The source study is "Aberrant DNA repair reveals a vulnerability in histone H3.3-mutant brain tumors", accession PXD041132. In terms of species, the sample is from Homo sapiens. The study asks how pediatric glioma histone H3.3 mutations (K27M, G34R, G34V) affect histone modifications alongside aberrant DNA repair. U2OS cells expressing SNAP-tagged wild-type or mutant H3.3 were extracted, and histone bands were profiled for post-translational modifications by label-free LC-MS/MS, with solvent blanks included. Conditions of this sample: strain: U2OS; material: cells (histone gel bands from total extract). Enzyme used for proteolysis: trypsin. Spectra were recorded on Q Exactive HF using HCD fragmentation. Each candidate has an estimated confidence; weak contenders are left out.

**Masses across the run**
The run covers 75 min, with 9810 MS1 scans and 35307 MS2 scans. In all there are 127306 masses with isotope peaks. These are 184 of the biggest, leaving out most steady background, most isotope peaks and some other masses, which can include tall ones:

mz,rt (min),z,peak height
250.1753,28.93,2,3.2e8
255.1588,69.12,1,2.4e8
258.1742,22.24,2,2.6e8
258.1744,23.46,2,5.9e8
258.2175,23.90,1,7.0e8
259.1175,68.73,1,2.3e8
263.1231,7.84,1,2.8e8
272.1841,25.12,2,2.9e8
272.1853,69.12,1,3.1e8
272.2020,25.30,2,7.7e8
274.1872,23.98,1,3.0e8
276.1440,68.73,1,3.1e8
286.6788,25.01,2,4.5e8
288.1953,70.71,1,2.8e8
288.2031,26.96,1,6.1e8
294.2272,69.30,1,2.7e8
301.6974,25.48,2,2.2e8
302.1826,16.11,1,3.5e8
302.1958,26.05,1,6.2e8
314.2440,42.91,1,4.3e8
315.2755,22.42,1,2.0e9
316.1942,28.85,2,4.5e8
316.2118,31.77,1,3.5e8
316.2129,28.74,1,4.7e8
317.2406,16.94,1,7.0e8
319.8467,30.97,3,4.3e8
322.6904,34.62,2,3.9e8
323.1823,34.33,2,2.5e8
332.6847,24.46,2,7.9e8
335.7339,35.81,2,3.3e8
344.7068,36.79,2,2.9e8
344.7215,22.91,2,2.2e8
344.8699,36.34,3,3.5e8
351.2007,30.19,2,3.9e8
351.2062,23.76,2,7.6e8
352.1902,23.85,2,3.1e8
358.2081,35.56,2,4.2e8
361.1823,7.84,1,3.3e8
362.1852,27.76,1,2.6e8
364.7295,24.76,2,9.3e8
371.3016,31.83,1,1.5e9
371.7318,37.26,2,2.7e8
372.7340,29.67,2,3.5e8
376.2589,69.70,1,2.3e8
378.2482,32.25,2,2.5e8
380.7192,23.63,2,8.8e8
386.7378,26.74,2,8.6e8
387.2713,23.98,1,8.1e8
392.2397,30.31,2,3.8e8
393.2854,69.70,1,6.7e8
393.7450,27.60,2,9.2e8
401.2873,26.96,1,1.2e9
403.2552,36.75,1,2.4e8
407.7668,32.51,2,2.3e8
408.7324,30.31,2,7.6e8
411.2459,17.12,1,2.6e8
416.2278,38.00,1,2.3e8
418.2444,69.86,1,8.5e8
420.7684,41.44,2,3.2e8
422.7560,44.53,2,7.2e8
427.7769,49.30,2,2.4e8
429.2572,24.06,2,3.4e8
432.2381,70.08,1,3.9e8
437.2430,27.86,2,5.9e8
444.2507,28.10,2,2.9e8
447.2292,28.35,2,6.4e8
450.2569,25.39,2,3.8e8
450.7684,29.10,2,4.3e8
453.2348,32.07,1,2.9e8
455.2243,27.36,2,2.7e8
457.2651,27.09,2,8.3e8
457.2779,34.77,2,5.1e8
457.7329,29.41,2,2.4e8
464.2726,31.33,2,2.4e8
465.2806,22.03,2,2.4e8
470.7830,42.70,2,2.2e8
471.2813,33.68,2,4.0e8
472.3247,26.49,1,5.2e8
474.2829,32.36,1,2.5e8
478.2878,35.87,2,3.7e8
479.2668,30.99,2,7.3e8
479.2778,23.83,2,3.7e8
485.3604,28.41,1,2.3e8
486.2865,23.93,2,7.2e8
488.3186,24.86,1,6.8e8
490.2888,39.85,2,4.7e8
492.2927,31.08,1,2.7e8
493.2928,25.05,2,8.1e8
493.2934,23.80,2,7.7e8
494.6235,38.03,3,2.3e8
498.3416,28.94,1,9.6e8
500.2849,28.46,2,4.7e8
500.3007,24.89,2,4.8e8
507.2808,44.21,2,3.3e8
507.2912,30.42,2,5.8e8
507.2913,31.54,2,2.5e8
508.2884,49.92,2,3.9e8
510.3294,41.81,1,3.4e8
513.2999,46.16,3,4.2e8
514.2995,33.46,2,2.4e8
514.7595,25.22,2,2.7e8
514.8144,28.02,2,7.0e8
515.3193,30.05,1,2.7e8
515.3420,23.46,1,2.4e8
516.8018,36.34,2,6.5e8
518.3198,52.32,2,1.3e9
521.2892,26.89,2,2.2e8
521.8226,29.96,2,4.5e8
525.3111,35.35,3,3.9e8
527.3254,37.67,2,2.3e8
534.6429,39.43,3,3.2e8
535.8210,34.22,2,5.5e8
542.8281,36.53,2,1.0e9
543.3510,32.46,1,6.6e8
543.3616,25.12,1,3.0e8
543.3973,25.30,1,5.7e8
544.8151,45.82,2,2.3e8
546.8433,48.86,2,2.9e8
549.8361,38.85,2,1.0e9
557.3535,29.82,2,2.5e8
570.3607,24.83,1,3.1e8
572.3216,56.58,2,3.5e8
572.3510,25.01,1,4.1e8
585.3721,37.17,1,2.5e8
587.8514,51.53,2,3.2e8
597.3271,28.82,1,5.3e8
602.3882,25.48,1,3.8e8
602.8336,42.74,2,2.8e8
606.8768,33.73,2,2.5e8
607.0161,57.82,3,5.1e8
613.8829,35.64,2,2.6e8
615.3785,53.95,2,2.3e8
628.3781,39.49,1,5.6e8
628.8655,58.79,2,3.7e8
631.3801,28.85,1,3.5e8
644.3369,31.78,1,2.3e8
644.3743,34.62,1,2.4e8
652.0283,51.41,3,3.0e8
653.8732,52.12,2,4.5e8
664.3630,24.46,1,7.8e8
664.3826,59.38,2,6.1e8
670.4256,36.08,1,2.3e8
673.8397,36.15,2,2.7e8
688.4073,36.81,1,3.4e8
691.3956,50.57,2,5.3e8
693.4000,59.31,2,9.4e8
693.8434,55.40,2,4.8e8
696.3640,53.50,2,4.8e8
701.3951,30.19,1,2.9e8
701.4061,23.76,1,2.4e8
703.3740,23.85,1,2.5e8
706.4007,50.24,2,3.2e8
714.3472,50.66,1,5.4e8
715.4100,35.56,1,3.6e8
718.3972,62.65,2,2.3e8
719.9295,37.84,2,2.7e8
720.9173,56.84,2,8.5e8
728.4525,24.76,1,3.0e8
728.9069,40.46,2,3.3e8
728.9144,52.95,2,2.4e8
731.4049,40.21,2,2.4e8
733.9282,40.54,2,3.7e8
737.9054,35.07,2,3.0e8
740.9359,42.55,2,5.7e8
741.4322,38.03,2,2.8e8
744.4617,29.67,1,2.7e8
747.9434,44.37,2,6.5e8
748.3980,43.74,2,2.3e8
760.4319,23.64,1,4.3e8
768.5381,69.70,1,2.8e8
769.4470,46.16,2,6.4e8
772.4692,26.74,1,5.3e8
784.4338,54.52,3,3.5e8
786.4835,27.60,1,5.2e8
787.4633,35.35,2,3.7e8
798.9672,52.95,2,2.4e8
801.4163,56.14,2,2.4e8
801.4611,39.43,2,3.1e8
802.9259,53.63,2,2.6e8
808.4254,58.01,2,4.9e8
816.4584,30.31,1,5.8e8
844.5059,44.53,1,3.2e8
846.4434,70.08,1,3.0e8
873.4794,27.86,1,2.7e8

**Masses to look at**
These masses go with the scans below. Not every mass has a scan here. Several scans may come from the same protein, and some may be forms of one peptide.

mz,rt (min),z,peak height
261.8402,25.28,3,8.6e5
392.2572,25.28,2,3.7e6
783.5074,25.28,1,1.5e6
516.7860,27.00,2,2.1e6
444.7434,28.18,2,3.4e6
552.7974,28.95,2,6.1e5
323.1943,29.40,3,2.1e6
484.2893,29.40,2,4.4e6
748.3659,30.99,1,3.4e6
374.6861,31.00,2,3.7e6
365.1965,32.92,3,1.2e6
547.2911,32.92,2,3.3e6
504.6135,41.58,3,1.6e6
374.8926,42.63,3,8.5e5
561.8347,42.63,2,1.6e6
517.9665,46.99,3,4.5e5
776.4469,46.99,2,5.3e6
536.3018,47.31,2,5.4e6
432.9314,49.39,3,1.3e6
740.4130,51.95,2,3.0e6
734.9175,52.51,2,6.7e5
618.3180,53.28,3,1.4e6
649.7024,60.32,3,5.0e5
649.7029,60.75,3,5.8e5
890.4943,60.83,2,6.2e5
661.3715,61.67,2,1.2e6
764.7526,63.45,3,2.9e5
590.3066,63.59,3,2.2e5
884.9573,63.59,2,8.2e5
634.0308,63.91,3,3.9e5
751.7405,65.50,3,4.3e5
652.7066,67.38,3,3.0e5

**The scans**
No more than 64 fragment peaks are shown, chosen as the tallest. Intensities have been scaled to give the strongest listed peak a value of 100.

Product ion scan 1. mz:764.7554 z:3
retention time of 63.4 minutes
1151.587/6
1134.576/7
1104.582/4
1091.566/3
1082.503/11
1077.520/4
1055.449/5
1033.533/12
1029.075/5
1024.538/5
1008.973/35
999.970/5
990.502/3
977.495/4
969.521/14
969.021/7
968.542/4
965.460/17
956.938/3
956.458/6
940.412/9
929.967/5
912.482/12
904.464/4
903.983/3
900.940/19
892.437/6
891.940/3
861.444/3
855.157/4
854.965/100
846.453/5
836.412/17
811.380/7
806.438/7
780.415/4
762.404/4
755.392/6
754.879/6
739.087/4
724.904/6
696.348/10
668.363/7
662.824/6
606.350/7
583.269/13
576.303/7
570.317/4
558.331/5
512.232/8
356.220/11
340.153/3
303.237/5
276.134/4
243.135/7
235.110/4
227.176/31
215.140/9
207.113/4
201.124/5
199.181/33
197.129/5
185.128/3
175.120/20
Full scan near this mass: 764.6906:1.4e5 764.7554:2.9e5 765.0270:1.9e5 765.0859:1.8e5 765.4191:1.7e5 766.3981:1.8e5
Likeliest peptide: LLEIDPYLK(+56.03)PYAVDFQRR
Confidence in the match: 0.90
Peak identities: 175.12 -> y1 | 606.35 -> y4 | 576.30 -> y9++ | 668.36 -> y10++ | 724.90 -> y11++ | 806.44 -> y12++ | 854.97 -> y13++ | 912.48 -> y14++ | 969.02 -> y15++ | 1033.53 -> y16++ | 227.18 -> b2 | 356.22 -> b3 | 1134.58 -> y9-NH3 | 846.45 -> y13-NH3++ | 1024.54 -> y16-H2O++ | 199.18 -> a2 | 207.11 -> internal YA-CO | 215.14 -> internal LE-CO | 235.11 -> internal YA | 243.14 -> internal LE | 276.13 -> internal FQ | 558.33 -> internal PYLK(+56.03) | 969.52 -> y15++ M+1

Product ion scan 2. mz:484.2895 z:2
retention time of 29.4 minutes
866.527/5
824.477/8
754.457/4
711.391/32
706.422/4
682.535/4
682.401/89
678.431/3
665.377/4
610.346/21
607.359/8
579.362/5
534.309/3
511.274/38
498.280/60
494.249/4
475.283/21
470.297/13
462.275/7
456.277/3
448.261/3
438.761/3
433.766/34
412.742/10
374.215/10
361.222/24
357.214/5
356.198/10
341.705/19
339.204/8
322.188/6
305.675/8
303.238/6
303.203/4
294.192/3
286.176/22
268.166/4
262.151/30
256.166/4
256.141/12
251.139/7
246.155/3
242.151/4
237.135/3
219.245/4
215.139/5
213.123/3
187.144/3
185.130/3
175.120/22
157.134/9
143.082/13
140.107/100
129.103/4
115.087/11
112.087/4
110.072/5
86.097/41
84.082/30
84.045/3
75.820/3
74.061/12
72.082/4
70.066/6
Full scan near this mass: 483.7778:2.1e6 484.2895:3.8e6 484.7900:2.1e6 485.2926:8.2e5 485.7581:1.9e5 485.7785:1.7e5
Likeliest peptide: TK(+56.03)K(+56.03)HVSR
Confidence in the match: 0.90
Peak identities: 175.12 -> y1 | 262.15 -> y2 | 361.22 -> y3 | 498.28 -> y4 | 682.40 -> y5 | 341.71 -> y5++ | 866.53 -> y6 | 433.77 -> y6++ | 286.18 -> b2 | 470.30 -> b3 | 607.36 -> b4 | 706.42 -> b5 | 665.38 -> y5-NH3 | 268.17 -> b2-H2O | 74.06 -> a1 | 579.36 -> a4 | 678.43 -> a5 | 475.28 -> precursor-H2O++ | 237.14 -> internal HV | 294.19 -> internal K(+56.03)H-CO | 322.19 -> internal K(+56.03)H | 72.08 -> imm(V) | 110.07 -> imm(H) | 112.09 -> imm(R-NH3)

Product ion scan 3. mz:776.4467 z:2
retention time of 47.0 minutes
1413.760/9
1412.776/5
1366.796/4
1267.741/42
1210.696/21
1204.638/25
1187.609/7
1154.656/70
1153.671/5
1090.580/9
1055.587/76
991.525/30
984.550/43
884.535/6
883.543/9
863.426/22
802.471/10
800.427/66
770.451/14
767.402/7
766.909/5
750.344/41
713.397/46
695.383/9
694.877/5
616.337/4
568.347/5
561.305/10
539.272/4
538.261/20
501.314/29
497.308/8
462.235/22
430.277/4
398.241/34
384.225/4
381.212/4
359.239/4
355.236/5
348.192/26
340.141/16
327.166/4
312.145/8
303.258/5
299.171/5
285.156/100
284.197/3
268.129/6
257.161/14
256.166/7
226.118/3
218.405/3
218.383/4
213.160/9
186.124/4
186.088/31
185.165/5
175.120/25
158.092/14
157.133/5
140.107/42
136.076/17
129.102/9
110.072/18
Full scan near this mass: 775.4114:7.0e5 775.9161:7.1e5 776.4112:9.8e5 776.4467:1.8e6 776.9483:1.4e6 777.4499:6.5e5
Likeliest peptide: NAVIVAK(+56.03)SPDAAK(+56.03)R
Confidence in the match: 0.90
Peak identities: 175.12 -> y1 | 359.24 -> y2 | 430.28 -> y3 | 501.31 -> y4 | 616.34 -> y5 | 713.40 -> y6 | 800.43 -> y7 | 984.55 -> y8 | 1055.59 -> y9 | 1154.66 -> y10 | 1267.74 -> y11 | 1366.80 -> y12 | 186.09 -> b2 | 285.16 -> b3 | 398.24 -> b4 | 497.31 -> b5 | 568.35 -> b6 | 695.38 -> y6-H2O | 268.13 -> b3-NH3 | 381.21 -> b4-NH3 | 158.09 -> a2 | 257.16 -> a3 | 185.17 -> internal VI-CO | 213.16 -> internal VI | 256.17 -> internal AK(+56.03) | 284.20 -> internal AVI | 355.24 -> internal VAK(+56.03)

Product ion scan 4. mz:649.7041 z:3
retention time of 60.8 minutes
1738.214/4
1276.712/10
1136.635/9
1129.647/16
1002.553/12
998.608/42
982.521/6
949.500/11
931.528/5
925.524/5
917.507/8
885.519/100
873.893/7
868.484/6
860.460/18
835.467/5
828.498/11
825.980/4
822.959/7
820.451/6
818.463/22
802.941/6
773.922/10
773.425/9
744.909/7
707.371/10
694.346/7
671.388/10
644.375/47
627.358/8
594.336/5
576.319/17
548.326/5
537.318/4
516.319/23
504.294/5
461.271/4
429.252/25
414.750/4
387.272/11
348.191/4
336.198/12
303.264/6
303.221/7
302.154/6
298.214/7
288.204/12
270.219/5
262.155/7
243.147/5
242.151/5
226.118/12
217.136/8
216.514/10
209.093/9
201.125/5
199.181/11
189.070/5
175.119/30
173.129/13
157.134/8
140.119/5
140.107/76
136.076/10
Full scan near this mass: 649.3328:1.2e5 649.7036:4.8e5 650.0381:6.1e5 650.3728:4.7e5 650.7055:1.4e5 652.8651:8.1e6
Likeliest peptide: NKPFK(+56.03)FMLGK(+56.03)QEVIR
Confidence in the match: 0.90
Peak identities: 175.12 -> y1 | 288.20 -> y2 | 387.27 -> y3 | 516.32 -> y4 | 644.38 -> y5 | 828.50 -> y6 | 414.75 -> y6++ | 885.52 -> y7 | 998.61 -> y8 | 1129.65 -> y9 | 1276.71 -> y10 | 243.15 -> b2 | 671.39 -> b5 | 336.20 -> b5++ | 818.46 -> b6 | 949.50 -> b7 | 868.48 -> y7-NH3 | 226.12 -> b2-NH3 | 242.15 -> internal GK(+56.03) | 302.15 -> internal MLG | 429.25 -> internal PFK(+56.03) | 576.32 -> internal PFK(+56.03)F | 820.45 -> internal PFK(+56.03)FML

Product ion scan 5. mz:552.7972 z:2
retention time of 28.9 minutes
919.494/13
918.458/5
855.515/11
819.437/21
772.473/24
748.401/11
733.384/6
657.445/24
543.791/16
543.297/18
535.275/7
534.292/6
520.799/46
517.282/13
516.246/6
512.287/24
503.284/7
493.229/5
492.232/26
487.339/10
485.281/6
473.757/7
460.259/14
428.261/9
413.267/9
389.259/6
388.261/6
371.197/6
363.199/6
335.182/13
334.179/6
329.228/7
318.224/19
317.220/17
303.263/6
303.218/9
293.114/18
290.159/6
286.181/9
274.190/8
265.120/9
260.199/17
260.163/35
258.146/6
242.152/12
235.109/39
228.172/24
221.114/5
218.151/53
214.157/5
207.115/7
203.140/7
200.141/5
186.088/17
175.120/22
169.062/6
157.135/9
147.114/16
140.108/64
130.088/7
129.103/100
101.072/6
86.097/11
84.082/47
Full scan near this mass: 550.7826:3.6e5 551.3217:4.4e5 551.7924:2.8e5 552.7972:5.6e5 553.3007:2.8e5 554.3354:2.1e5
Likeliest peptide: ANM(+15.99)DGLK(+56.03)KR
Confidence in the match: 0.80
Other possibilities: ANM(+15.99)DGLKK(+56.03)R - 0.10
These differ only in where the modification sits.
Peak identities (first sequence): 175.12 -> y1 | 303.22 -> y2 | 487.34 -> y3 | 657.45 -> y5 | 329.23 -> y5++ | 772.47 -> y6 | 460.26 -> y7++ | 517.28 -> y8++ | 186.09 -> b2 | 855.52 -> y7-CH4SO | 428.26 -> y7-CH4SO++ | 485.28 -> y8-CH4SO++ | 169.06 -> b2-NH3 | 520.80 -> precursor-CH4SO++ | 543.79 -> precursor-H2O++ | 84.08 -> imm(K-NH3) | 86.10 -> imm(L/I)

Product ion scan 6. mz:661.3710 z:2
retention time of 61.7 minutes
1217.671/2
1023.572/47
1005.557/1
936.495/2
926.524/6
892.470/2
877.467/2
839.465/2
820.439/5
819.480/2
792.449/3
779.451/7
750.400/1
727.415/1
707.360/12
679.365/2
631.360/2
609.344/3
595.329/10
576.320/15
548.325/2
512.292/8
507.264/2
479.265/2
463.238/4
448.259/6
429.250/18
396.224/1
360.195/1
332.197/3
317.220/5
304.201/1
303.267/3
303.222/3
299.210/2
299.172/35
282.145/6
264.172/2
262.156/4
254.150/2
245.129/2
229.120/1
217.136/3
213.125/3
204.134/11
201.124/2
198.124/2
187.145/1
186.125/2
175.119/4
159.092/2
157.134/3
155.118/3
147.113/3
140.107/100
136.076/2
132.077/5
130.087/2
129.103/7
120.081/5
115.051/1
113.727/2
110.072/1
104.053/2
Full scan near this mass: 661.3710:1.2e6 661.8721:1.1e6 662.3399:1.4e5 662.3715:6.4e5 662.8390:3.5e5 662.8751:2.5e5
Likeliest peptide: NK(+56.03)PFK(+56.03)FMLGK
Confidence in the match: 0.90
Peak identities: 147.11 -> y1 | 204.13 -> y2 | 317.22 -> y3 | 448.26 -> y4 | 595.33 -> y5 | 779.45 -> y6 | 926.52 -> y7 | 1023.57 -> y8 | 512.29 -> y8++ | 299.17 -> b2 | 396.22 -> b3 | 727.42 -> b5 | 129.10 -> y1-H2O | 130.09 -> y1-NH3 | 186.13 -> y2-H2O | 299.21 -> y3-H2O | 282.15 -> b2-NH3 | 429.25 -> internal K(+56.03)PF | 463.24 -> internal K(+56.03)FM | 479.27 -> internal FK(+56.03)F | 576.32 -> internal PFK(+56.03)F | 707.36 -> internal PFK(+56.03)FM | 104.05 -> imm(M) | 120.08 -> imm(F)

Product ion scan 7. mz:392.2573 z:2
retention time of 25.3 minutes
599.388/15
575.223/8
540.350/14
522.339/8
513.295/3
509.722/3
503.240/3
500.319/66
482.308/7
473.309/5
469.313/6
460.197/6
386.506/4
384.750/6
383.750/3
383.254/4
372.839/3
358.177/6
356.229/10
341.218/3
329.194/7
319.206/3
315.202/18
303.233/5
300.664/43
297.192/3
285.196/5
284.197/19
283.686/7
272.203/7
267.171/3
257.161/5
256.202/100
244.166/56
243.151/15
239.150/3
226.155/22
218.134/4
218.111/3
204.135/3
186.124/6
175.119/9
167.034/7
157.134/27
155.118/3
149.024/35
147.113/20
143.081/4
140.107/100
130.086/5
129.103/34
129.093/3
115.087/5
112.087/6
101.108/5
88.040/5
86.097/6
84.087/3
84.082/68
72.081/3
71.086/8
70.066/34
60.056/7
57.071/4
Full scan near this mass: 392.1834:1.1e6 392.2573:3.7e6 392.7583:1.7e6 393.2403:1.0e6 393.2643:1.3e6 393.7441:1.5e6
Likeliest peptide: K(+56.03)VGKAPK
Confidence in the match: 0.90
Peak identities: 147.11 -> y1 | 244.17 -> y2 | 315.20 -> y3 | 500.32 -> y5 | 599.39 -> y6 | 284.20 -> b2 | 341.22 -> b3 | 469.31 -> b4 | 540.35 -> b5 | 319.21 -> b6++ | 129.10 -> y1-H2O | 130.09 -> y1-NH3 | 297.19 -> y3-H2O | 267.17 -> b2-NH3 | 226.16 -> b4-H2O++ | 522.34 -> b5-H2O | 157.13 -> a1 | 256.20 -> a2 | 383.25 -> precursor-H2O++ | 383.75 -> precursor-NH3++ | 186.12 -> internal GK | 257.16 -> internal GKA | 356.23 -> internal VGKA | 70.07 -> imm(P) | 72.08 -> imm(V) | 84.08 -> imm(K-NH3) | 101.11 -> imm(K)

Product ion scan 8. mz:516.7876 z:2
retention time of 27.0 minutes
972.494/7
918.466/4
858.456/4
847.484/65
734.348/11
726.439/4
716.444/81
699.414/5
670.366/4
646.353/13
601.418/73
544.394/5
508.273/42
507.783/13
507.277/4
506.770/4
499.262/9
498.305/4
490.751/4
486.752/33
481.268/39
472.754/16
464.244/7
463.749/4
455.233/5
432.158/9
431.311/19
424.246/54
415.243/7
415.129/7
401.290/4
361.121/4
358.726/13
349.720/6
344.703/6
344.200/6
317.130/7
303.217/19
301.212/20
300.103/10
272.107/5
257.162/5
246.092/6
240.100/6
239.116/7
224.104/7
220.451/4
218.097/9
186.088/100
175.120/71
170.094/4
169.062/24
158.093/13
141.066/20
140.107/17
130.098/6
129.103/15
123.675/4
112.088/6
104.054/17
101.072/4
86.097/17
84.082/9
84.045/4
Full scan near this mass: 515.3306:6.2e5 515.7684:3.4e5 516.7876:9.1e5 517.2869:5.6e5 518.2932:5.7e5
Likeliest peptide: ANMDGLKKR
Confidence in the match: 0.90
Peak identities: 175.12 -> y1 | 303.22 -> y2 | 431.31 -> y3 | 544.39 -> y4 | 601.42 -> y5 | 301.21 -> y5++ | 716.44 -> y6 | 358.73 -> y6++ | 847.48 -> y7 | 424.25 -> y7++ | 481.27 -> y8++ | 186.09 -> b2 | 317.13 -> b3 | 432.16 -> b4 | 858.46 -> b8 | 699.41 -> y6-NH3 | 349.72 -> y6-H2O++ | 415.24 -> y7-H2O++ | 472.75 -> y8-NH3++ | 169.06 -> b2-NH3 | 300.10 -> b3-NH3 | 415.13 -> b4-NH3 | 158.09 -> a2 | 507.78 -> precursor-H2O++ | 508.27 -> precursor-NH3++ | 218.10 -> internal NM-CO | 246.09 -> internal NM | 361.12 -> internal NMD | 84.08 -> imm(K-NH3) | 86.10 -> imm(L/I) | 104.05 -> imm(M) | 112.09 -> imm(R-NH3)

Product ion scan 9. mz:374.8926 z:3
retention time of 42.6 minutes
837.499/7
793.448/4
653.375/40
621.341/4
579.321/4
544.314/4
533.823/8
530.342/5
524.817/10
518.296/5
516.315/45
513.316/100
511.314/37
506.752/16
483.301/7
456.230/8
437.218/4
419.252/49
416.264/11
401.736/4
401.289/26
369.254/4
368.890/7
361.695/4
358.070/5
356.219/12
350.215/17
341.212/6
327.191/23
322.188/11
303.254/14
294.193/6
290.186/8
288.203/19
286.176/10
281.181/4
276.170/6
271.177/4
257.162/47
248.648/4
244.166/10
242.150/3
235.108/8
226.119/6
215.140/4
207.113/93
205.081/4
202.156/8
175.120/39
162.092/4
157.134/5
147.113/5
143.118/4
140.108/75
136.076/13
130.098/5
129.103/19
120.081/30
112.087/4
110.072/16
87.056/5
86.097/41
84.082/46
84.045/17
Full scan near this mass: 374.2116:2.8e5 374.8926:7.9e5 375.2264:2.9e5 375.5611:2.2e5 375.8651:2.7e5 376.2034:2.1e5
Likeliest peptide: TK(+56.03)K(+56.03)HDLLR
Confidence in the match: 0.90
Peak identities: 175.12 -> y1 | 288.20 -> y2 | 401.29 -> y3 | 516.32 -> y4 | 653.38 -> y5 | 327.19 -> y5++ | 837.50 -> y6 | 419.25 -> y6++ | 511.31 -> y7++ | 341.21 -> y7+++ | 286.18 -> b2 | 361.70 -> b5++ | 271.18 -> y2-NH3 | 368.89 -> precursor-H2O+++ | 437.22 -> internal K(+56.03)HD | 621.34 -> internal K(+56.03)K(+56.03)HD | 86.10 -> imm(L/I) | 110.07 -> imm(H) | 112.09 -> imm(R-NH3)

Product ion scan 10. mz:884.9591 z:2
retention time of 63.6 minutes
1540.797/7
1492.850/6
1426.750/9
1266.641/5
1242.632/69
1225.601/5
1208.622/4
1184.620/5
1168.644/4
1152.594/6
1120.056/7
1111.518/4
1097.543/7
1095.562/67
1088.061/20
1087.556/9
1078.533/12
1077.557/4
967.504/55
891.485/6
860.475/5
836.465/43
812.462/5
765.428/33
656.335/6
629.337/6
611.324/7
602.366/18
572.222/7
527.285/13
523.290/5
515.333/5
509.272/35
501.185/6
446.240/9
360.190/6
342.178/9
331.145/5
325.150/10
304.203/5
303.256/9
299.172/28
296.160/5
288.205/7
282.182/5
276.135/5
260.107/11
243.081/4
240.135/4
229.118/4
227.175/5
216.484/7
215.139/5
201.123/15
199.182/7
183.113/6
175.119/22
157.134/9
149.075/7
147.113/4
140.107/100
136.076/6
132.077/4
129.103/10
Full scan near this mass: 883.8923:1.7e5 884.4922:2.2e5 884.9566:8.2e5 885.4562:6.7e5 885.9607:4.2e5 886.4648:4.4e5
Likeliest peptide: EVNK(+56.03)FQMAYSNLLR
Confidence in the match: 0.90
Peak identities: 175.12 -> y1 | 288.21 -> y2 | 515.33 -> y4 | 602.37 -> y5 | 765.43 -> y6 | 836.47 -> y7 | 967.50 -> y8 | 1095.56 -> y9 | 1242.63 -> y10 | 1426.75 -> y11 | 1540.80 -> y12 | 229.12 -> b2 | 527.29 -> b4 | 1077.56 -> y9-H2O | 1078.53 -> y9-NH3 | 1225.60 -> y10-NH3 | 325.15 -> b3-H2O | 509.27 -> b4-H2O | 656.34 -> b5-H2O | 201.12 -> a2 | 199.18 -> internal LL-CO | 227.18 -> internal LL | 260.11 -> internal QM | 276.14 -> internal FQ | 299.17 -> internal NK(+56.03) | 331.15 -> internal QMA | 446.24 -> internal NK(+56.03)F | 136.08 -> imm(Y)

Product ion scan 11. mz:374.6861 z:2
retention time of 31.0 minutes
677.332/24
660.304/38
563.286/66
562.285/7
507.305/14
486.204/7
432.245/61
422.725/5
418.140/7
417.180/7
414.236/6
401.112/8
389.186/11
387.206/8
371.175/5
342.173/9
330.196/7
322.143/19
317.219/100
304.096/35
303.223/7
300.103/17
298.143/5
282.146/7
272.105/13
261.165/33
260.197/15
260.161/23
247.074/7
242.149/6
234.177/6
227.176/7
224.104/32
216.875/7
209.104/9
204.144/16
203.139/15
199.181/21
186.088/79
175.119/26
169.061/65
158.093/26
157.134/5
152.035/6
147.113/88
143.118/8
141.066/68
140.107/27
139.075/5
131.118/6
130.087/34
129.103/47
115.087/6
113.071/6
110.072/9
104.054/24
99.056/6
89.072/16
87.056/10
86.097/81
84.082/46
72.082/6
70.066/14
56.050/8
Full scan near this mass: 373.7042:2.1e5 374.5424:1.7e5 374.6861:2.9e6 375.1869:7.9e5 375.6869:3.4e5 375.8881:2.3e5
Relative to scan 8, the neutral mass is about 284.20 Da lighter. Recurring here: scan 8's b2. Shifted by that mass: scan 8's y3 to 147.11 (y1 here), y4 to 260.20 (y2 here), y5 to 317.22 (y3 here), y6 to 432.25 (y4 here), y7 to 563.29 (y5 here).
Likeliest peptide: ANMDGLK
Confidence in the match: 0.99
Peak identities: 147.11 -> y1 | 260.20 -> y2 | 317.22 -> y3 | 432.25 -> y4 | 563.29 -> y5 | 282.15 -> y5++ | 677.33 -> y6 | 186.09 -> b2 | 129.10 -> y1-H2O | 130.09 -> y1-NH3 | 414.24 -> y4-H2O | 660.30 -> y6-NH3 | 169.06 -> b2-NH3 | 300.10 -> b3-NH3 | 158.09 -> a2 | 247.07 -> internal MD | 304.10 -> internal MDG | 417.18 -> internal MDGL | 418.14 -> internal NMDG | 84.08 -> imm(K-NH3) | 86.10 -> imm(L/I) | 87.06 -> imm(N) | 104.05 -> imm(M)

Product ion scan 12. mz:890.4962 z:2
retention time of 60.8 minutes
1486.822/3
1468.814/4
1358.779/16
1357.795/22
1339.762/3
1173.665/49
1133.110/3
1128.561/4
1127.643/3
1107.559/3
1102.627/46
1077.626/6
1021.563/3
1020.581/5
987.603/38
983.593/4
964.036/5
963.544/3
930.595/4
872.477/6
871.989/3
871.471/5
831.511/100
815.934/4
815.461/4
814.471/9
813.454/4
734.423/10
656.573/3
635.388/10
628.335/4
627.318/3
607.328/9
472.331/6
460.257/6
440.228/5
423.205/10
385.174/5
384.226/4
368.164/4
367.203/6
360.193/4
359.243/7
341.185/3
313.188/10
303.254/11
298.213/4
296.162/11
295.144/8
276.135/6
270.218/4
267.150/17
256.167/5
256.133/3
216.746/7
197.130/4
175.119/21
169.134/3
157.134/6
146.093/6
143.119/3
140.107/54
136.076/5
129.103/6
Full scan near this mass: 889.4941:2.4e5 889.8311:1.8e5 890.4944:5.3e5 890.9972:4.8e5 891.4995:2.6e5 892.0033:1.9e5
Likeliest peptide: FFQK(+56.03)ADGVPVYLK(+56.03)R
Confidence in the match: 0.90
Peak identities: 175.12 -> y1 | 359.24 -> y2 | 472.33 -> y3 | 635.39 -> y4 | 831.51 -> y6 | 930.60 -> y7 | 987.60 -> y8 | 1102.63 -> y9 | 1173.67 -> y10 | 1357.80 -> y11 | 295.14 -> b2 | 423.21 -> b3 | 607.33 -> b4 | 814.47 -> y6-NH3 | 1339.76 -> y11-H2O | 1468.81 -> y12-NH3 | 734.42 -> y12-H2O++ | 1128.56 -> b10-NH3 | 267.15 -> a2 | 169.13 -> internal VP-CO | 197.13 -> internal VP | 256.17 -> internal K(+56.03)A | 270.22 -> internal LK(+56.03)-CO | 276.14 -> internal FQ | 298.21 -> internal LK(+56.03) | 313.19 -> internal QK(+56.03) | 360.19 -> internal PVY | 384.23 -> internal QK(+56.03)A | 460.26 -> internal FQK(+56.03) | 136.08 -> imm(Y)

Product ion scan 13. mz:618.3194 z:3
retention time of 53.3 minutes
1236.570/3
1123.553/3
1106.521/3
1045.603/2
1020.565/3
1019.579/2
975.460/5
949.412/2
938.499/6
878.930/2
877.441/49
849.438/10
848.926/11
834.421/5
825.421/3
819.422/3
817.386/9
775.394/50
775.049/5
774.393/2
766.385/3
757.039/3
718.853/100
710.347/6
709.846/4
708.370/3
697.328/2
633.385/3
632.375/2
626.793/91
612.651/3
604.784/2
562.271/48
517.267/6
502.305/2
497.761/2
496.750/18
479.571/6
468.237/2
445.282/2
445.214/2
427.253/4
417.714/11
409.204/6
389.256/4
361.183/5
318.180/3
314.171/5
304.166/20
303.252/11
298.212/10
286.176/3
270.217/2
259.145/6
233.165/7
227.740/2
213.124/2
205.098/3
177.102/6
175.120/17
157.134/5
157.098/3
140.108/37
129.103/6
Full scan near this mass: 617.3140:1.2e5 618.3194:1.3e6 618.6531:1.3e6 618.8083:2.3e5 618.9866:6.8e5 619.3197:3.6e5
Likeliest peptide: VGFLK(+56.03)EMGTPGYRGER
Confidence in the match: 0.90
Peak identities: 175.12 -> y1 | 361.18 -> y3 | 259.15 -> y4++ | 834.42 -> y7 | 417.71 -> y7++ | 468.24 -> y8++ | 496.75 -> y9++ | 1123.55 -> y10 | 562.27 -> y10++ | 626.79 -> y11++ | 718.85 -> y12++ | 517.27 -> y13+++ | 848.93 -> y14++ | 877.44 -> y15++ | 157.10 -> b2 | 304.17 -> b3 | 775.39 -> b14++ | 817.39 -> y7-NH3 | 409.20 -> y7-NH3++ | 975.46 -> y9-NH3 | 1106.52 -> y10-NH3 | 709.85 -> y12-H2O++ | 710.35 -> y12-NH3++ | 766.39 -> b14-H2O++ | 129.10 -> a2 | 612.65 -> precursor-NH3+++ | 177.10 -> internal GF-CO | 205.10 -> internal GF | 270.22 -> internal LK(+56.03)-CO | 286.18 -> internal K(+56.03)E-CO | 298.21 -> internal LK(+56.03) | 314.17 -> internal K(+56.03)E | 318.18 -> internal GFL | 427.25 -> internal LK(+56.03)E | 445.21 -> internal K(+56.03)EM | 445.28 -> internal FLK(+56.03) | 502.31 -> internal GFLK(+56.03)

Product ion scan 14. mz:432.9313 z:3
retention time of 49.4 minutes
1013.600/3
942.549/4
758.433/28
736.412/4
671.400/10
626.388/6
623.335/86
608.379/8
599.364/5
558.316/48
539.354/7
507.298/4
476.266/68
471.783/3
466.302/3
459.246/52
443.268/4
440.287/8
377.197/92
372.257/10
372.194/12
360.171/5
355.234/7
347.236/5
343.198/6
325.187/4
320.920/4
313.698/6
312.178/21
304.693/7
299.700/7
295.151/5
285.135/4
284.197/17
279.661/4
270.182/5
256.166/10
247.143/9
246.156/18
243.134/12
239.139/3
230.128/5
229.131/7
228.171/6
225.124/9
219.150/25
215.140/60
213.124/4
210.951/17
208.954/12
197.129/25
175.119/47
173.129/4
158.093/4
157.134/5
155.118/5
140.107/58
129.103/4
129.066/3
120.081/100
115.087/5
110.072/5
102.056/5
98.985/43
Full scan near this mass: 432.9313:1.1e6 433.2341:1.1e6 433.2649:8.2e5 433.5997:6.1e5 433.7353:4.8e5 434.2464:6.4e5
Likeliest peptide: VK(+56.03)AK(+56.03)SIVFHR
Confidence in the match: 0.80
Peak identities: 175.12 -> y1 | 312.18 -> y2 | 459.25 -> y3 | 230.13 -> y3++ | 558.32 -> y4 | 279.66 -> y4++ | 671.40 -> y5 | 758.43 -> y6 | 942.55 -> y7 | 471.78 -> y7++ | 1013.60 -> y8 | 507.30 -> y8++ | 599.36 -> y9++ | 284.20 -> b2 | 355.23 -> b3 | 539.35 -> b4 | 270.18 -> b4++ | 626.39 -> b5 | 313.70 -> b5++ | 158.09 -> y1-NH3 | 295.15 -> y2-NH3 | 608.38 -> b5-H2O | 304.69 -> b5-H2O++ | 325.19 -> internal AK(+56.03)S-H2O | 343.20 -> internal AK(+56.03)S | 440.29 -> internal K(+56.03)AK(+56.03) | 110.07 -> imm(H) | 120.08 -> imm(F)

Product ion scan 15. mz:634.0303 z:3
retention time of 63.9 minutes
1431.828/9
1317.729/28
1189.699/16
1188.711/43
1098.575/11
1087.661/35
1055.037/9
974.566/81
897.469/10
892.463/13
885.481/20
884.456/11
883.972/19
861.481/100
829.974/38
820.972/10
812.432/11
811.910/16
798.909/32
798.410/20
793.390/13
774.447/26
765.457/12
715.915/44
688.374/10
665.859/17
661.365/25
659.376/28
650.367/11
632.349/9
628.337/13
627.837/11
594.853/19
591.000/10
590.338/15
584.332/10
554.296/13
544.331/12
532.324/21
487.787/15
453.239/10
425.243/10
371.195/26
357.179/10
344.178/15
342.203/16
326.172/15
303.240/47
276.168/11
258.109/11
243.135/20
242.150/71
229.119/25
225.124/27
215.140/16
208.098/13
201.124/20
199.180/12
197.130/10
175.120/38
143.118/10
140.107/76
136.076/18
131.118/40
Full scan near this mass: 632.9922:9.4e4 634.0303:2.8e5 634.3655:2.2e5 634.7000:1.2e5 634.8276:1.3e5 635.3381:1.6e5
Likeliest peptide: LQEVIETLLSLEKQTR
Confidence in the match: 0.99
Peak identities: 175.12 -> y1 | 276.17 -> y2 | 532.32 -> y4 | 661.37 -> y5 | 774.45 -> y6 | 861.48 -> y7 | 974.57 -> y8 | 487.79 -> y8++ | 1087.66 -> y9 | 544.33 -> y9++ | 1188.71 -> y10 | 594.85 -> y10++ | 1317.73 -> y11 | 659.38 -> y11++ | 715.92 -> y12++ | 765.46 -> y13++ | 829.97 -> y14++ | 242.15 -> b2 | 371.20 -> b3 | 650.37 -> y11-H2O++ | 820.97 -> y14-H2O++ | 885.48 -> y15-NH3++ | 225.12 -> b2-NH3 | 453.24 -> b4-NH3 | 197.13 -> internal TL-H2O | 201.12 -> internal LS | 215.14 -> internal TL | 229.12 -> internal EV | 243.14 -> internal IE | 258.11 -> internal QE | 342.20 -> internal EVI | 357.18 -> internal QEV

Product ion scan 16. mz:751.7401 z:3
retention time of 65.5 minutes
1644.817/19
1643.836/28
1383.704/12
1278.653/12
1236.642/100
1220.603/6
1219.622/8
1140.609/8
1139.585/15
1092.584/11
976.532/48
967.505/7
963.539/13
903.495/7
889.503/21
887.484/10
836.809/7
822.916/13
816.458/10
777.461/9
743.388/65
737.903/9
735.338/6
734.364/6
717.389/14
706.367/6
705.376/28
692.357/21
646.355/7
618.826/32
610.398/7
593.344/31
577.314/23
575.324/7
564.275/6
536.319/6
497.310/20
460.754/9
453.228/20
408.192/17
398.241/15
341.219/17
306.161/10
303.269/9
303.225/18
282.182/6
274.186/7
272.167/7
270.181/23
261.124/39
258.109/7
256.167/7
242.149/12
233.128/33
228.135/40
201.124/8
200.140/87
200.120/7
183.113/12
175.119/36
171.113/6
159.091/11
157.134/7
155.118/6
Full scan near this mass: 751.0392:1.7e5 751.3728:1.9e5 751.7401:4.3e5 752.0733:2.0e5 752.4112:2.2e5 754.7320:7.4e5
Likeliest peptide: NIIGVIPYFPYSK(+56.03)QSK(+56.03)MR
Confidence in the match: 0.90
Peak identities: 175.12 -> y1 | 306.16 -> y2 | 577.31 -> y4 | 705.38 -> y5 | 889.50 -> y6 | 976.53 -> y7 | 1139.59 -> y8 | 1236.64 -> y9 | 618.83 -> y9++ | 1383.70 -> y10 | 692.36 -> y10++ | 1643.84 -> y12 | 228.14 -> b2 | 341.22 -> b3 | 398.24 -> b4 | 497.31 -> b5 | 610.40 -> b6 | 1219.62 -> y9-NH3 | 200.14 -> a2 | 171.11 -> internal IG | 233.13 -> internal PY-CO | 261.12 -> internal PY | 270.18 -> internal IGV | 408.19 -> internal PYF

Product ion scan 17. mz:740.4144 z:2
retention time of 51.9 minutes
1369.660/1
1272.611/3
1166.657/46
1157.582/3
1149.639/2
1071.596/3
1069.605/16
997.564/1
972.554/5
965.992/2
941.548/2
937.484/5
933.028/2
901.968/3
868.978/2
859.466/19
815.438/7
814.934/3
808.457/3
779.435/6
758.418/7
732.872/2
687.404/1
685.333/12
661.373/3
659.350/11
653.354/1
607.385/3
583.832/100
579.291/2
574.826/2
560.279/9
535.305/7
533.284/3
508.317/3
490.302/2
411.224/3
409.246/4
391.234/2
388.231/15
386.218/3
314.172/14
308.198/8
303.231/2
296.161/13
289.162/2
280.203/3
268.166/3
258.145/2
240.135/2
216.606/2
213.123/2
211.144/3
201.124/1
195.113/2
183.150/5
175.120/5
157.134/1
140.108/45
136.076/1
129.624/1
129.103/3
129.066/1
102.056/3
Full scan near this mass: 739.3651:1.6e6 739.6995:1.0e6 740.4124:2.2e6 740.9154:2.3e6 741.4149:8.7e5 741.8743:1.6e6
Likeliest peptide: EK(+56.03)PPITVVGDVGGR
Confidence in the match: 0.90
Peak identities: 175.12 -> y1 | 289.16 -> y3 | 388.23 -> y4 | 560.28 -> y6 | 659.35 -> y7 | 758.42 -> y8 | 859.47 -> y9 | 972.55 -> y10 | 1069.61 -> y11 | 535.31 -> y11++ | 1166.66 -> y12 | 583.83 -> y12++ | 314.17 -> b2 | 411.22 -> b3 | 653.35 -> b13++ | 1149.64 -> y12-NH3 | 574.83 -> y12-H2O++ | 296.16 -> b2-H2O | 102.06 -> a1 | 183.15 -> internal PI-CO | 195.11 -> internal PP | 201.12 -> internal TV | 211.14 -> internal PI | 308.20 -> internal PPI | 409.25 -> internal PPIT | 508.32 -> internal PPITV | 607.39 -> internal PPITVV

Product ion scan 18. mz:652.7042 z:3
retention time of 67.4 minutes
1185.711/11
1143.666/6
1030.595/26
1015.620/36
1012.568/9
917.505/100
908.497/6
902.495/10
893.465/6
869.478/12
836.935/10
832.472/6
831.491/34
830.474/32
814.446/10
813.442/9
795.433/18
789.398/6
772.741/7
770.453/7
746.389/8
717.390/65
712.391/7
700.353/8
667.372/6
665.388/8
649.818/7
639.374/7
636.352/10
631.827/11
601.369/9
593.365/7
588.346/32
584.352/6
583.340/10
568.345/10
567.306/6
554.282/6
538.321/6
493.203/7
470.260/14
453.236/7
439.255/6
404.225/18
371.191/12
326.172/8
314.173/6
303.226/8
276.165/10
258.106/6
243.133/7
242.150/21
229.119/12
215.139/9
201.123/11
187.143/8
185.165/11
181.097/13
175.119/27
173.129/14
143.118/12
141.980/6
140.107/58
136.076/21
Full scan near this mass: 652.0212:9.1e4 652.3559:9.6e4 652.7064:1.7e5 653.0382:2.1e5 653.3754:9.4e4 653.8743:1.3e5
Against scan 15, this peptide measures about 56.02 Da heavier. The peaks in common include that scan's b2, b3, y1 and y2. Shifted by that mass: that scan's y4 to 588.35, y5 to 717.39, y6 to 830.47, y7 to 917.51, y8 to 1030.60.
Likeliest peptide: LQEVIETLLSLEK(+56.03)QTR
Confidence in the match: 0.90
Peak identities: 175.12 -> y1 | 276.17 -> y2 | 404.23 -> y3 | 588.35 -> y4 | 717.39 -> y5 | 830.47 -> y6 | 917.51 -> y7 | 1030.60 -> y8 | 1143.67 -> y9 | 242.15 -> b2 | 371.19 -> b3 | 470.26 -> b4 | 583.34 -> b5 | 712.39 -> b6 | 813.44 -> b7 | 1012.57 -> y8-H2O | 453.24 -> b4-NH3 | 795.43 -> b7-H2O | 908.50 -> b8-H2O | 173.13 -> internal LS-CO | 187.14 -> internal TL-CO | 201.12 -> internal LS | 215.14 -> internal TL | 229.12 -> internal EV | 243.13 -> internal IE | 258.11 -> internal QE | 314.17 -> internal EK(+56.03)

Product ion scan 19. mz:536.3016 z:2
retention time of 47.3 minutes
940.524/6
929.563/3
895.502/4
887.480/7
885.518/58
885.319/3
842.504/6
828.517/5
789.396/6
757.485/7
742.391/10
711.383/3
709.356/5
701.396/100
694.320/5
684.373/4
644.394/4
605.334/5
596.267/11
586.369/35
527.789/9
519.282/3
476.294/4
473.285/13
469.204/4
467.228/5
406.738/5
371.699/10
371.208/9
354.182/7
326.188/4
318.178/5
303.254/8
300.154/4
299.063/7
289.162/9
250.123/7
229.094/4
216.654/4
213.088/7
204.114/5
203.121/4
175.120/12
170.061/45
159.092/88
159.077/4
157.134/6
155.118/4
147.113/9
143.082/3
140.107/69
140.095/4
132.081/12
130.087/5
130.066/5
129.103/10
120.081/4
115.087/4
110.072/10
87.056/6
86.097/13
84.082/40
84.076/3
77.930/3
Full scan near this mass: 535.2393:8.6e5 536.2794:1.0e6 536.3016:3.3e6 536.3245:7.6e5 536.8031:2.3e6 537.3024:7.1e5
Likeliest peptide: WK(+56.03)DLK(+56.03)NR
Confidence in the match: 0.90
Peak identities: 175.12 -> y1 | 289.16 -> y2 | 473.29 -> y3 | 586.37 -> y4 | 701.40 -> y5 | 885.52 -> y6 | 371.21 -> b2 | 684.37 -> y5-NH3 | 354.18 -> b2-NH3 | 527.79 -> precursor-NH3++ | 300.15 -> internal K(+56.03)D | 86.10 -> imm(L/I) | 87.06 -> imm(N) | 159.09 -> imm(W)

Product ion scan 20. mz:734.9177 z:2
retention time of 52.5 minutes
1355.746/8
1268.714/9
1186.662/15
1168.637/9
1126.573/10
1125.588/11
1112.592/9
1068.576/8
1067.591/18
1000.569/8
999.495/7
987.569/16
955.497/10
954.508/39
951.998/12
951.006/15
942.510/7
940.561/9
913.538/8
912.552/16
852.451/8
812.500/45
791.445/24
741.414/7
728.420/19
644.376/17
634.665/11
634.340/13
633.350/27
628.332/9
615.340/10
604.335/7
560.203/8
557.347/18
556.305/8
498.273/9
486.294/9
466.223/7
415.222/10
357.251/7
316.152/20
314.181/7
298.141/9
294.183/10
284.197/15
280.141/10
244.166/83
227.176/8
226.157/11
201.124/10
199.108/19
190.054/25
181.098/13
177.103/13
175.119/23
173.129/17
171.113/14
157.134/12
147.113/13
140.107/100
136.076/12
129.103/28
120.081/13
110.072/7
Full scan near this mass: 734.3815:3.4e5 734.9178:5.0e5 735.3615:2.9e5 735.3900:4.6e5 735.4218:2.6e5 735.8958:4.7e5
Likeliest peptide: ISGDK(+56.03)K(+56.03)LEEIPK
Confidence in the match: 0.90
Peak identities: 147.11 -> y1 | 244.17 -> y2 | 357.25 -> y3 | 486.29 -> y4 | 615.34 -> y5 | 728.42 -> y6 | 1268.71 -> y10 | 1355.75 -> y11 | 201.12 -> b2 | 741.41 -> b6 | 1112.59 -> b9 | 129.10 -> y1-H2O | 226.16 -> y2-H2O | 604.34 -> b10-H2O++ | 173.13 -> a2

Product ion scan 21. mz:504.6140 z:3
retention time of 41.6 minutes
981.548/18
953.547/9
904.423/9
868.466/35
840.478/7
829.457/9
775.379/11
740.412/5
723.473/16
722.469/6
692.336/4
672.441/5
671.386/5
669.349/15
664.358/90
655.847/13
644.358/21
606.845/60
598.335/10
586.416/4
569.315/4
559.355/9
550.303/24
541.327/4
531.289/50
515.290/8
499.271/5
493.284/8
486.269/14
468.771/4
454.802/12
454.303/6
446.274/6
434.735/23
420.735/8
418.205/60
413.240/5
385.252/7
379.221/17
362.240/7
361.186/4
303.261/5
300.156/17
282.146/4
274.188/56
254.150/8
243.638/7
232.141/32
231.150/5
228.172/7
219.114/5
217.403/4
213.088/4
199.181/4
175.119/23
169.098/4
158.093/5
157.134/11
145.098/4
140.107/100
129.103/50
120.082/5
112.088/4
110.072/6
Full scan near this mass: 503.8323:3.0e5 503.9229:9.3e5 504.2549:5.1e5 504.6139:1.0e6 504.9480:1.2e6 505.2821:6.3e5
Likeliest peptide: K(+56.03)DLNRGQIIGEGR
Confidence in the match: 0.80
Other possibilities: (+56.03)-KDLNRGQIIGEGR - 0.10
These differ only in where the modification sits.
Peak identities (first sequence): 175.12 -> y1 | 232.14 -> y2 | 361.19 -> y3 | 418.21 -> y4 | 531.29 -> y5 | 829.46 -> y8 | 493.28 -> y9++ | 550.30 -> y10++ | 606.85 -> y11++ | 664.36 -> y12++ | 300.16 -> b2 | 413.24 -> b3 | 740.41 -> b6 | 868.47 -> b7 | 434.74 -> b7++ | 981.55 -> b8 | 158.09 -> y1-NH3 | 598.34 -> y11-NH3++ | 655.85 -> y12-NH3++ | 282.15 -> b2-H2O | 157.13 -> a1 | 112.09 -> imm(R-NH3)

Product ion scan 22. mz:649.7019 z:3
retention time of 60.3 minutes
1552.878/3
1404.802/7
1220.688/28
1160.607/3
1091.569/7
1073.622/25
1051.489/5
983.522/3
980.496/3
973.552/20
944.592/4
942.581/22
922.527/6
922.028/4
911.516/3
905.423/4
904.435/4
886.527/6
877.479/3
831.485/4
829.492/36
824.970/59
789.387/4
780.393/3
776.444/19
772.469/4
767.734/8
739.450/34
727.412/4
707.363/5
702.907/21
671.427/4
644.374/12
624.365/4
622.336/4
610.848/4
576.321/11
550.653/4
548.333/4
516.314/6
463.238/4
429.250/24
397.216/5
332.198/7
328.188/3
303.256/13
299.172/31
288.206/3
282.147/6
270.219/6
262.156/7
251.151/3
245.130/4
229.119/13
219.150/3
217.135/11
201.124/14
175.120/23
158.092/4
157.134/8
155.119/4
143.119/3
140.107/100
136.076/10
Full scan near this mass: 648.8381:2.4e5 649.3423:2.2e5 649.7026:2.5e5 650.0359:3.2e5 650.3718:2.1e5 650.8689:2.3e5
Same precursor as scan 4 and at about the same time. A modification may sit on another residue here, which would move the fragments between the two sites. Shared peaks include scan 4's y1, y2, y4 and y5.
Likeliest peptide: NK(+56.03)PFK(+56.03)FMLGKQEVIR
Confidence in the match: 0.90
Peak identities: 175.12 -> y1 | 288.21 -> y2 | 516.31 -> y4 | 644.37 -> y5 | 772.47 -> y6 | 829.49 -> y7 | 942.58 -> y8 | 1073.62 -> y9 | 1220.69 -> y10 | 610.85 -> y10++ | 1404.80 -> y11 | 702.91 -> y11++ | 776.44 -> y12++ | 824.97 -> y13++ | 299.17 -> b2 | 727.41 -> b5 | 158.09 -> y1-NH3 | 282.15 -> b2-NH3 | 201.12 -> internal EV-CO | 217.14 -> internal PF-CO | 229.12 -> internal EV | 245.13 -> internal PF | 332.20 -> internal FK(+56.03) | 429.25 -> internal K(+56.03)PF | 463.24 -> internal K(+56.03)FM | 576.32 -> internal PFK(+56.03)F | 707.36 -> internal PFK(+56.03)FM

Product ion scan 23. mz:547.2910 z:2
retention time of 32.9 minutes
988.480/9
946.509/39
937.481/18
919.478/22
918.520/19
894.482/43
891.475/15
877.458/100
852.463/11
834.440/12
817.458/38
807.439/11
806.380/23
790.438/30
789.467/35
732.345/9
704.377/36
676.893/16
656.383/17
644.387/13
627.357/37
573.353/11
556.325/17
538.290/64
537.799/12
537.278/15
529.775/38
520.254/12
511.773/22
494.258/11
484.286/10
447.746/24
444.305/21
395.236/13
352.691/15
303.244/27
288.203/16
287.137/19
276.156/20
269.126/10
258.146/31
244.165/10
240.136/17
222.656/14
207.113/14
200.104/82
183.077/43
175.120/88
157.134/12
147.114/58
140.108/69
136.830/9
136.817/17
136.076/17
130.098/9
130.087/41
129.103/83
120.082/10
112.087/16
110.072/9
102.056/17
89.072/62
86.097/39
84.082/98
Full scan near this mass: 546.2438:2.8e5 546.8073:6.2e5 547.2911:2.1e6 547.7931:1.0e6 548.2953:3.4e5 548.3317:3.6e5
Likeliest peptide: AQSYAERLR
Confidence in the match: 0.99
Peak identities: 175.12 -> y1 | 288.20 -> y2 | 444.31 -> y3 | 573.35 -> y4 | 644.39 -> y5 | 894.48 -> y7 | 447.75 -> y7++ | 511.77 -> y8++ | 200.10 -> b2 | 287.14 -> b3 | 806.38 -> b7 | 919.48 -> b8 | 556.33 -> y4-NH3 | 627.36 -> y5-NH3 | 877.46 -> y7-NH3 | 183.08 -> b2-NH3 | 269.13 -> b3-H2O | 891.48 -> a8 | 538.29 -> precursor-H2O++ | 520.25 -> internal YAER | 86.10 -> imm(L/I) | 102.06 -> imm(E) | 112.09 -> imm(R-NH3) | 136.08 -> imm(Y)

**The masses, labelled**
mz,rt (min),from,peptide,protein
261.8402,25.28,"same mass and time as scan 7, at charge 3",K(+56.03)VGKAPK,RPL34
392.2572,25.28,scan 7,K(+56.03)VGKAPK,RPL34
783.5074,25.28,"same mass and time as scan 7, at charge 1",K(+56.03)VGKAPK,RPL34
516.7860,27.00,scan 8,ANMDGLKKR,SRP14
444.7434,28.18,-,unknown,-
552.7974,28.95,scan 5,ANM(+15.99)DGLK(+56.03)KR (site uncertain),SRP14
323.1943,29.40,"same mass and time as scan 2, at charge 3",TK(+56.03)K(+56.03)HVSR,RPL34
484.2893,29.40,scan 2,TK(+56.03)K(+56.03)HVSR,RPL34
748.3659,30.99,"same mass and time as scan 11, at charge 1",ANMDGLK,SRP14
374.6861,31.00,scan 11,ANMDGLK,SRP14
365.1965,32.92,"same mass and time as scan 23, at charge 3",AQSYAERLR,PRPSAP1
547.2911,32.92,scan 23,AQSYAERLR,PRPSAP1
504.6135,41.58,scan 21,K(+56.03)DLNRGQIIGEGR (site uncertain),MRPS5
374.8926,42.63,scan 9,TK(+56.03)K(+56.03)HDLLR,TADA3
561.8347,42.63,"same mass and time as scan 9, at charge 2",TK(+56.03)K(+56.03)HDLLR,TADA3
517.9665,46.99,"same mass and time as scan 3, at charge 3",NAVIVAK(+56.03)SPDAAK(+56.03)R,PRPSAP1
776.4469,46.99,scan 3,NAVIVAK(+56.03)SPDAAK(+56.03)R,PRPSAP1
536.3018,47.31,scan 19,WK(+56.03)DLK(+56.03)NR,PSMD12
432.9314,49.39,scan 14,VK(+56.03)AK(+56.03)SIVFHR (uncertain),"RAN, if the peptide is right"
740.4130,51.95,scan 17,EK(+56.03)PPITVVGDVGGR,PRPSAP1 (or a close relative)
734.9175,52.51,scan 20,ISGDK(+56.03)K(+56.03)LEEIPK,PSMD12
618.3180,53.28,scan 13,VGFLK(+56.03)EMGTPGYRGER,RPL7L1
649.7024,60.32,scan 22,NK(+56.03)PFK(+56.03)FMLGKQEVIR,FKBP1A (or a close relative)
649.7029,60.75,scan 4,NKPFK(+56.03)FMLGK(+56.03)QEVIR,FKBP1A (or a close relative)
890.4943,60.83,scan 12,FFQK(+56.03)ADGVPVYLK(+56.03)R,COX7A2L
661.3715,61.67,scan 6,NK(+56.03)PFK(+56.03)FMLGK,FKBP1A (or a close relative)
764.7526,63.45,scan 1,LLEIDPYLK(+56.03)PYAVDFQRR,GBE1
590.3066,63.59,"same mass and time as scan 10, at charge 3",EVNK(+56.03)FQMAYSNLLR,SRP14
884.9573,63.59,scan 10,EVNK(+56.03)FQMAYSNLLR,SRP14
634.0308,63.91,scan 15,LQEVIETLLSLEKQTR,PSMD12
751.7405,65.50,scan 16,NIIGVIPYFPYSK(+56.03)QSK(+56.03)MR,PRPSAP1
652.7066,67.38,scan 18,LQEVIETLLSLEK(+56.03)QTR,PSMD12

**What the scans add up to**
- Scans 2 and 7: 2 peptides of Large ribosomal subunit protein eL34 (RPL34, P49207). These scans cover residues 37-43 and 70-76 of its 117 residues.
- Scans 3, 16, 17 and 23: 4 peptides of Phosphoribosyl pyrophosphate synthase-associated protein 1 (PRPSAP1, Q14558). These scans cover residues 91-108, 170-192 and 237-250 of its 356 residues. 1 of the peptides could also come from a close relative.
- Scans 4, 6 and 22: 2 peptides of Peptidyl-prolyl cis-trans isomerase FKBP1A (FKBP1A, P62942). These scans cover residues 44-58 of its 108 residues. Each could also come from a close relative.
- Scans 5, 8, 10 and 11: 3 peptides of Signal recognition particle 14 kDa protein (SRP14, P37108). These scans cover residues 75-97 of its 136 residues.
- Scans 15, 18, 19 and 20: 3 peptides of 26S proteasome non-ATPase regulatory subunit 12 (PSMD12, O00232). These scans cover residues 40-55, 290-301 and 351-357 of its 456 residues.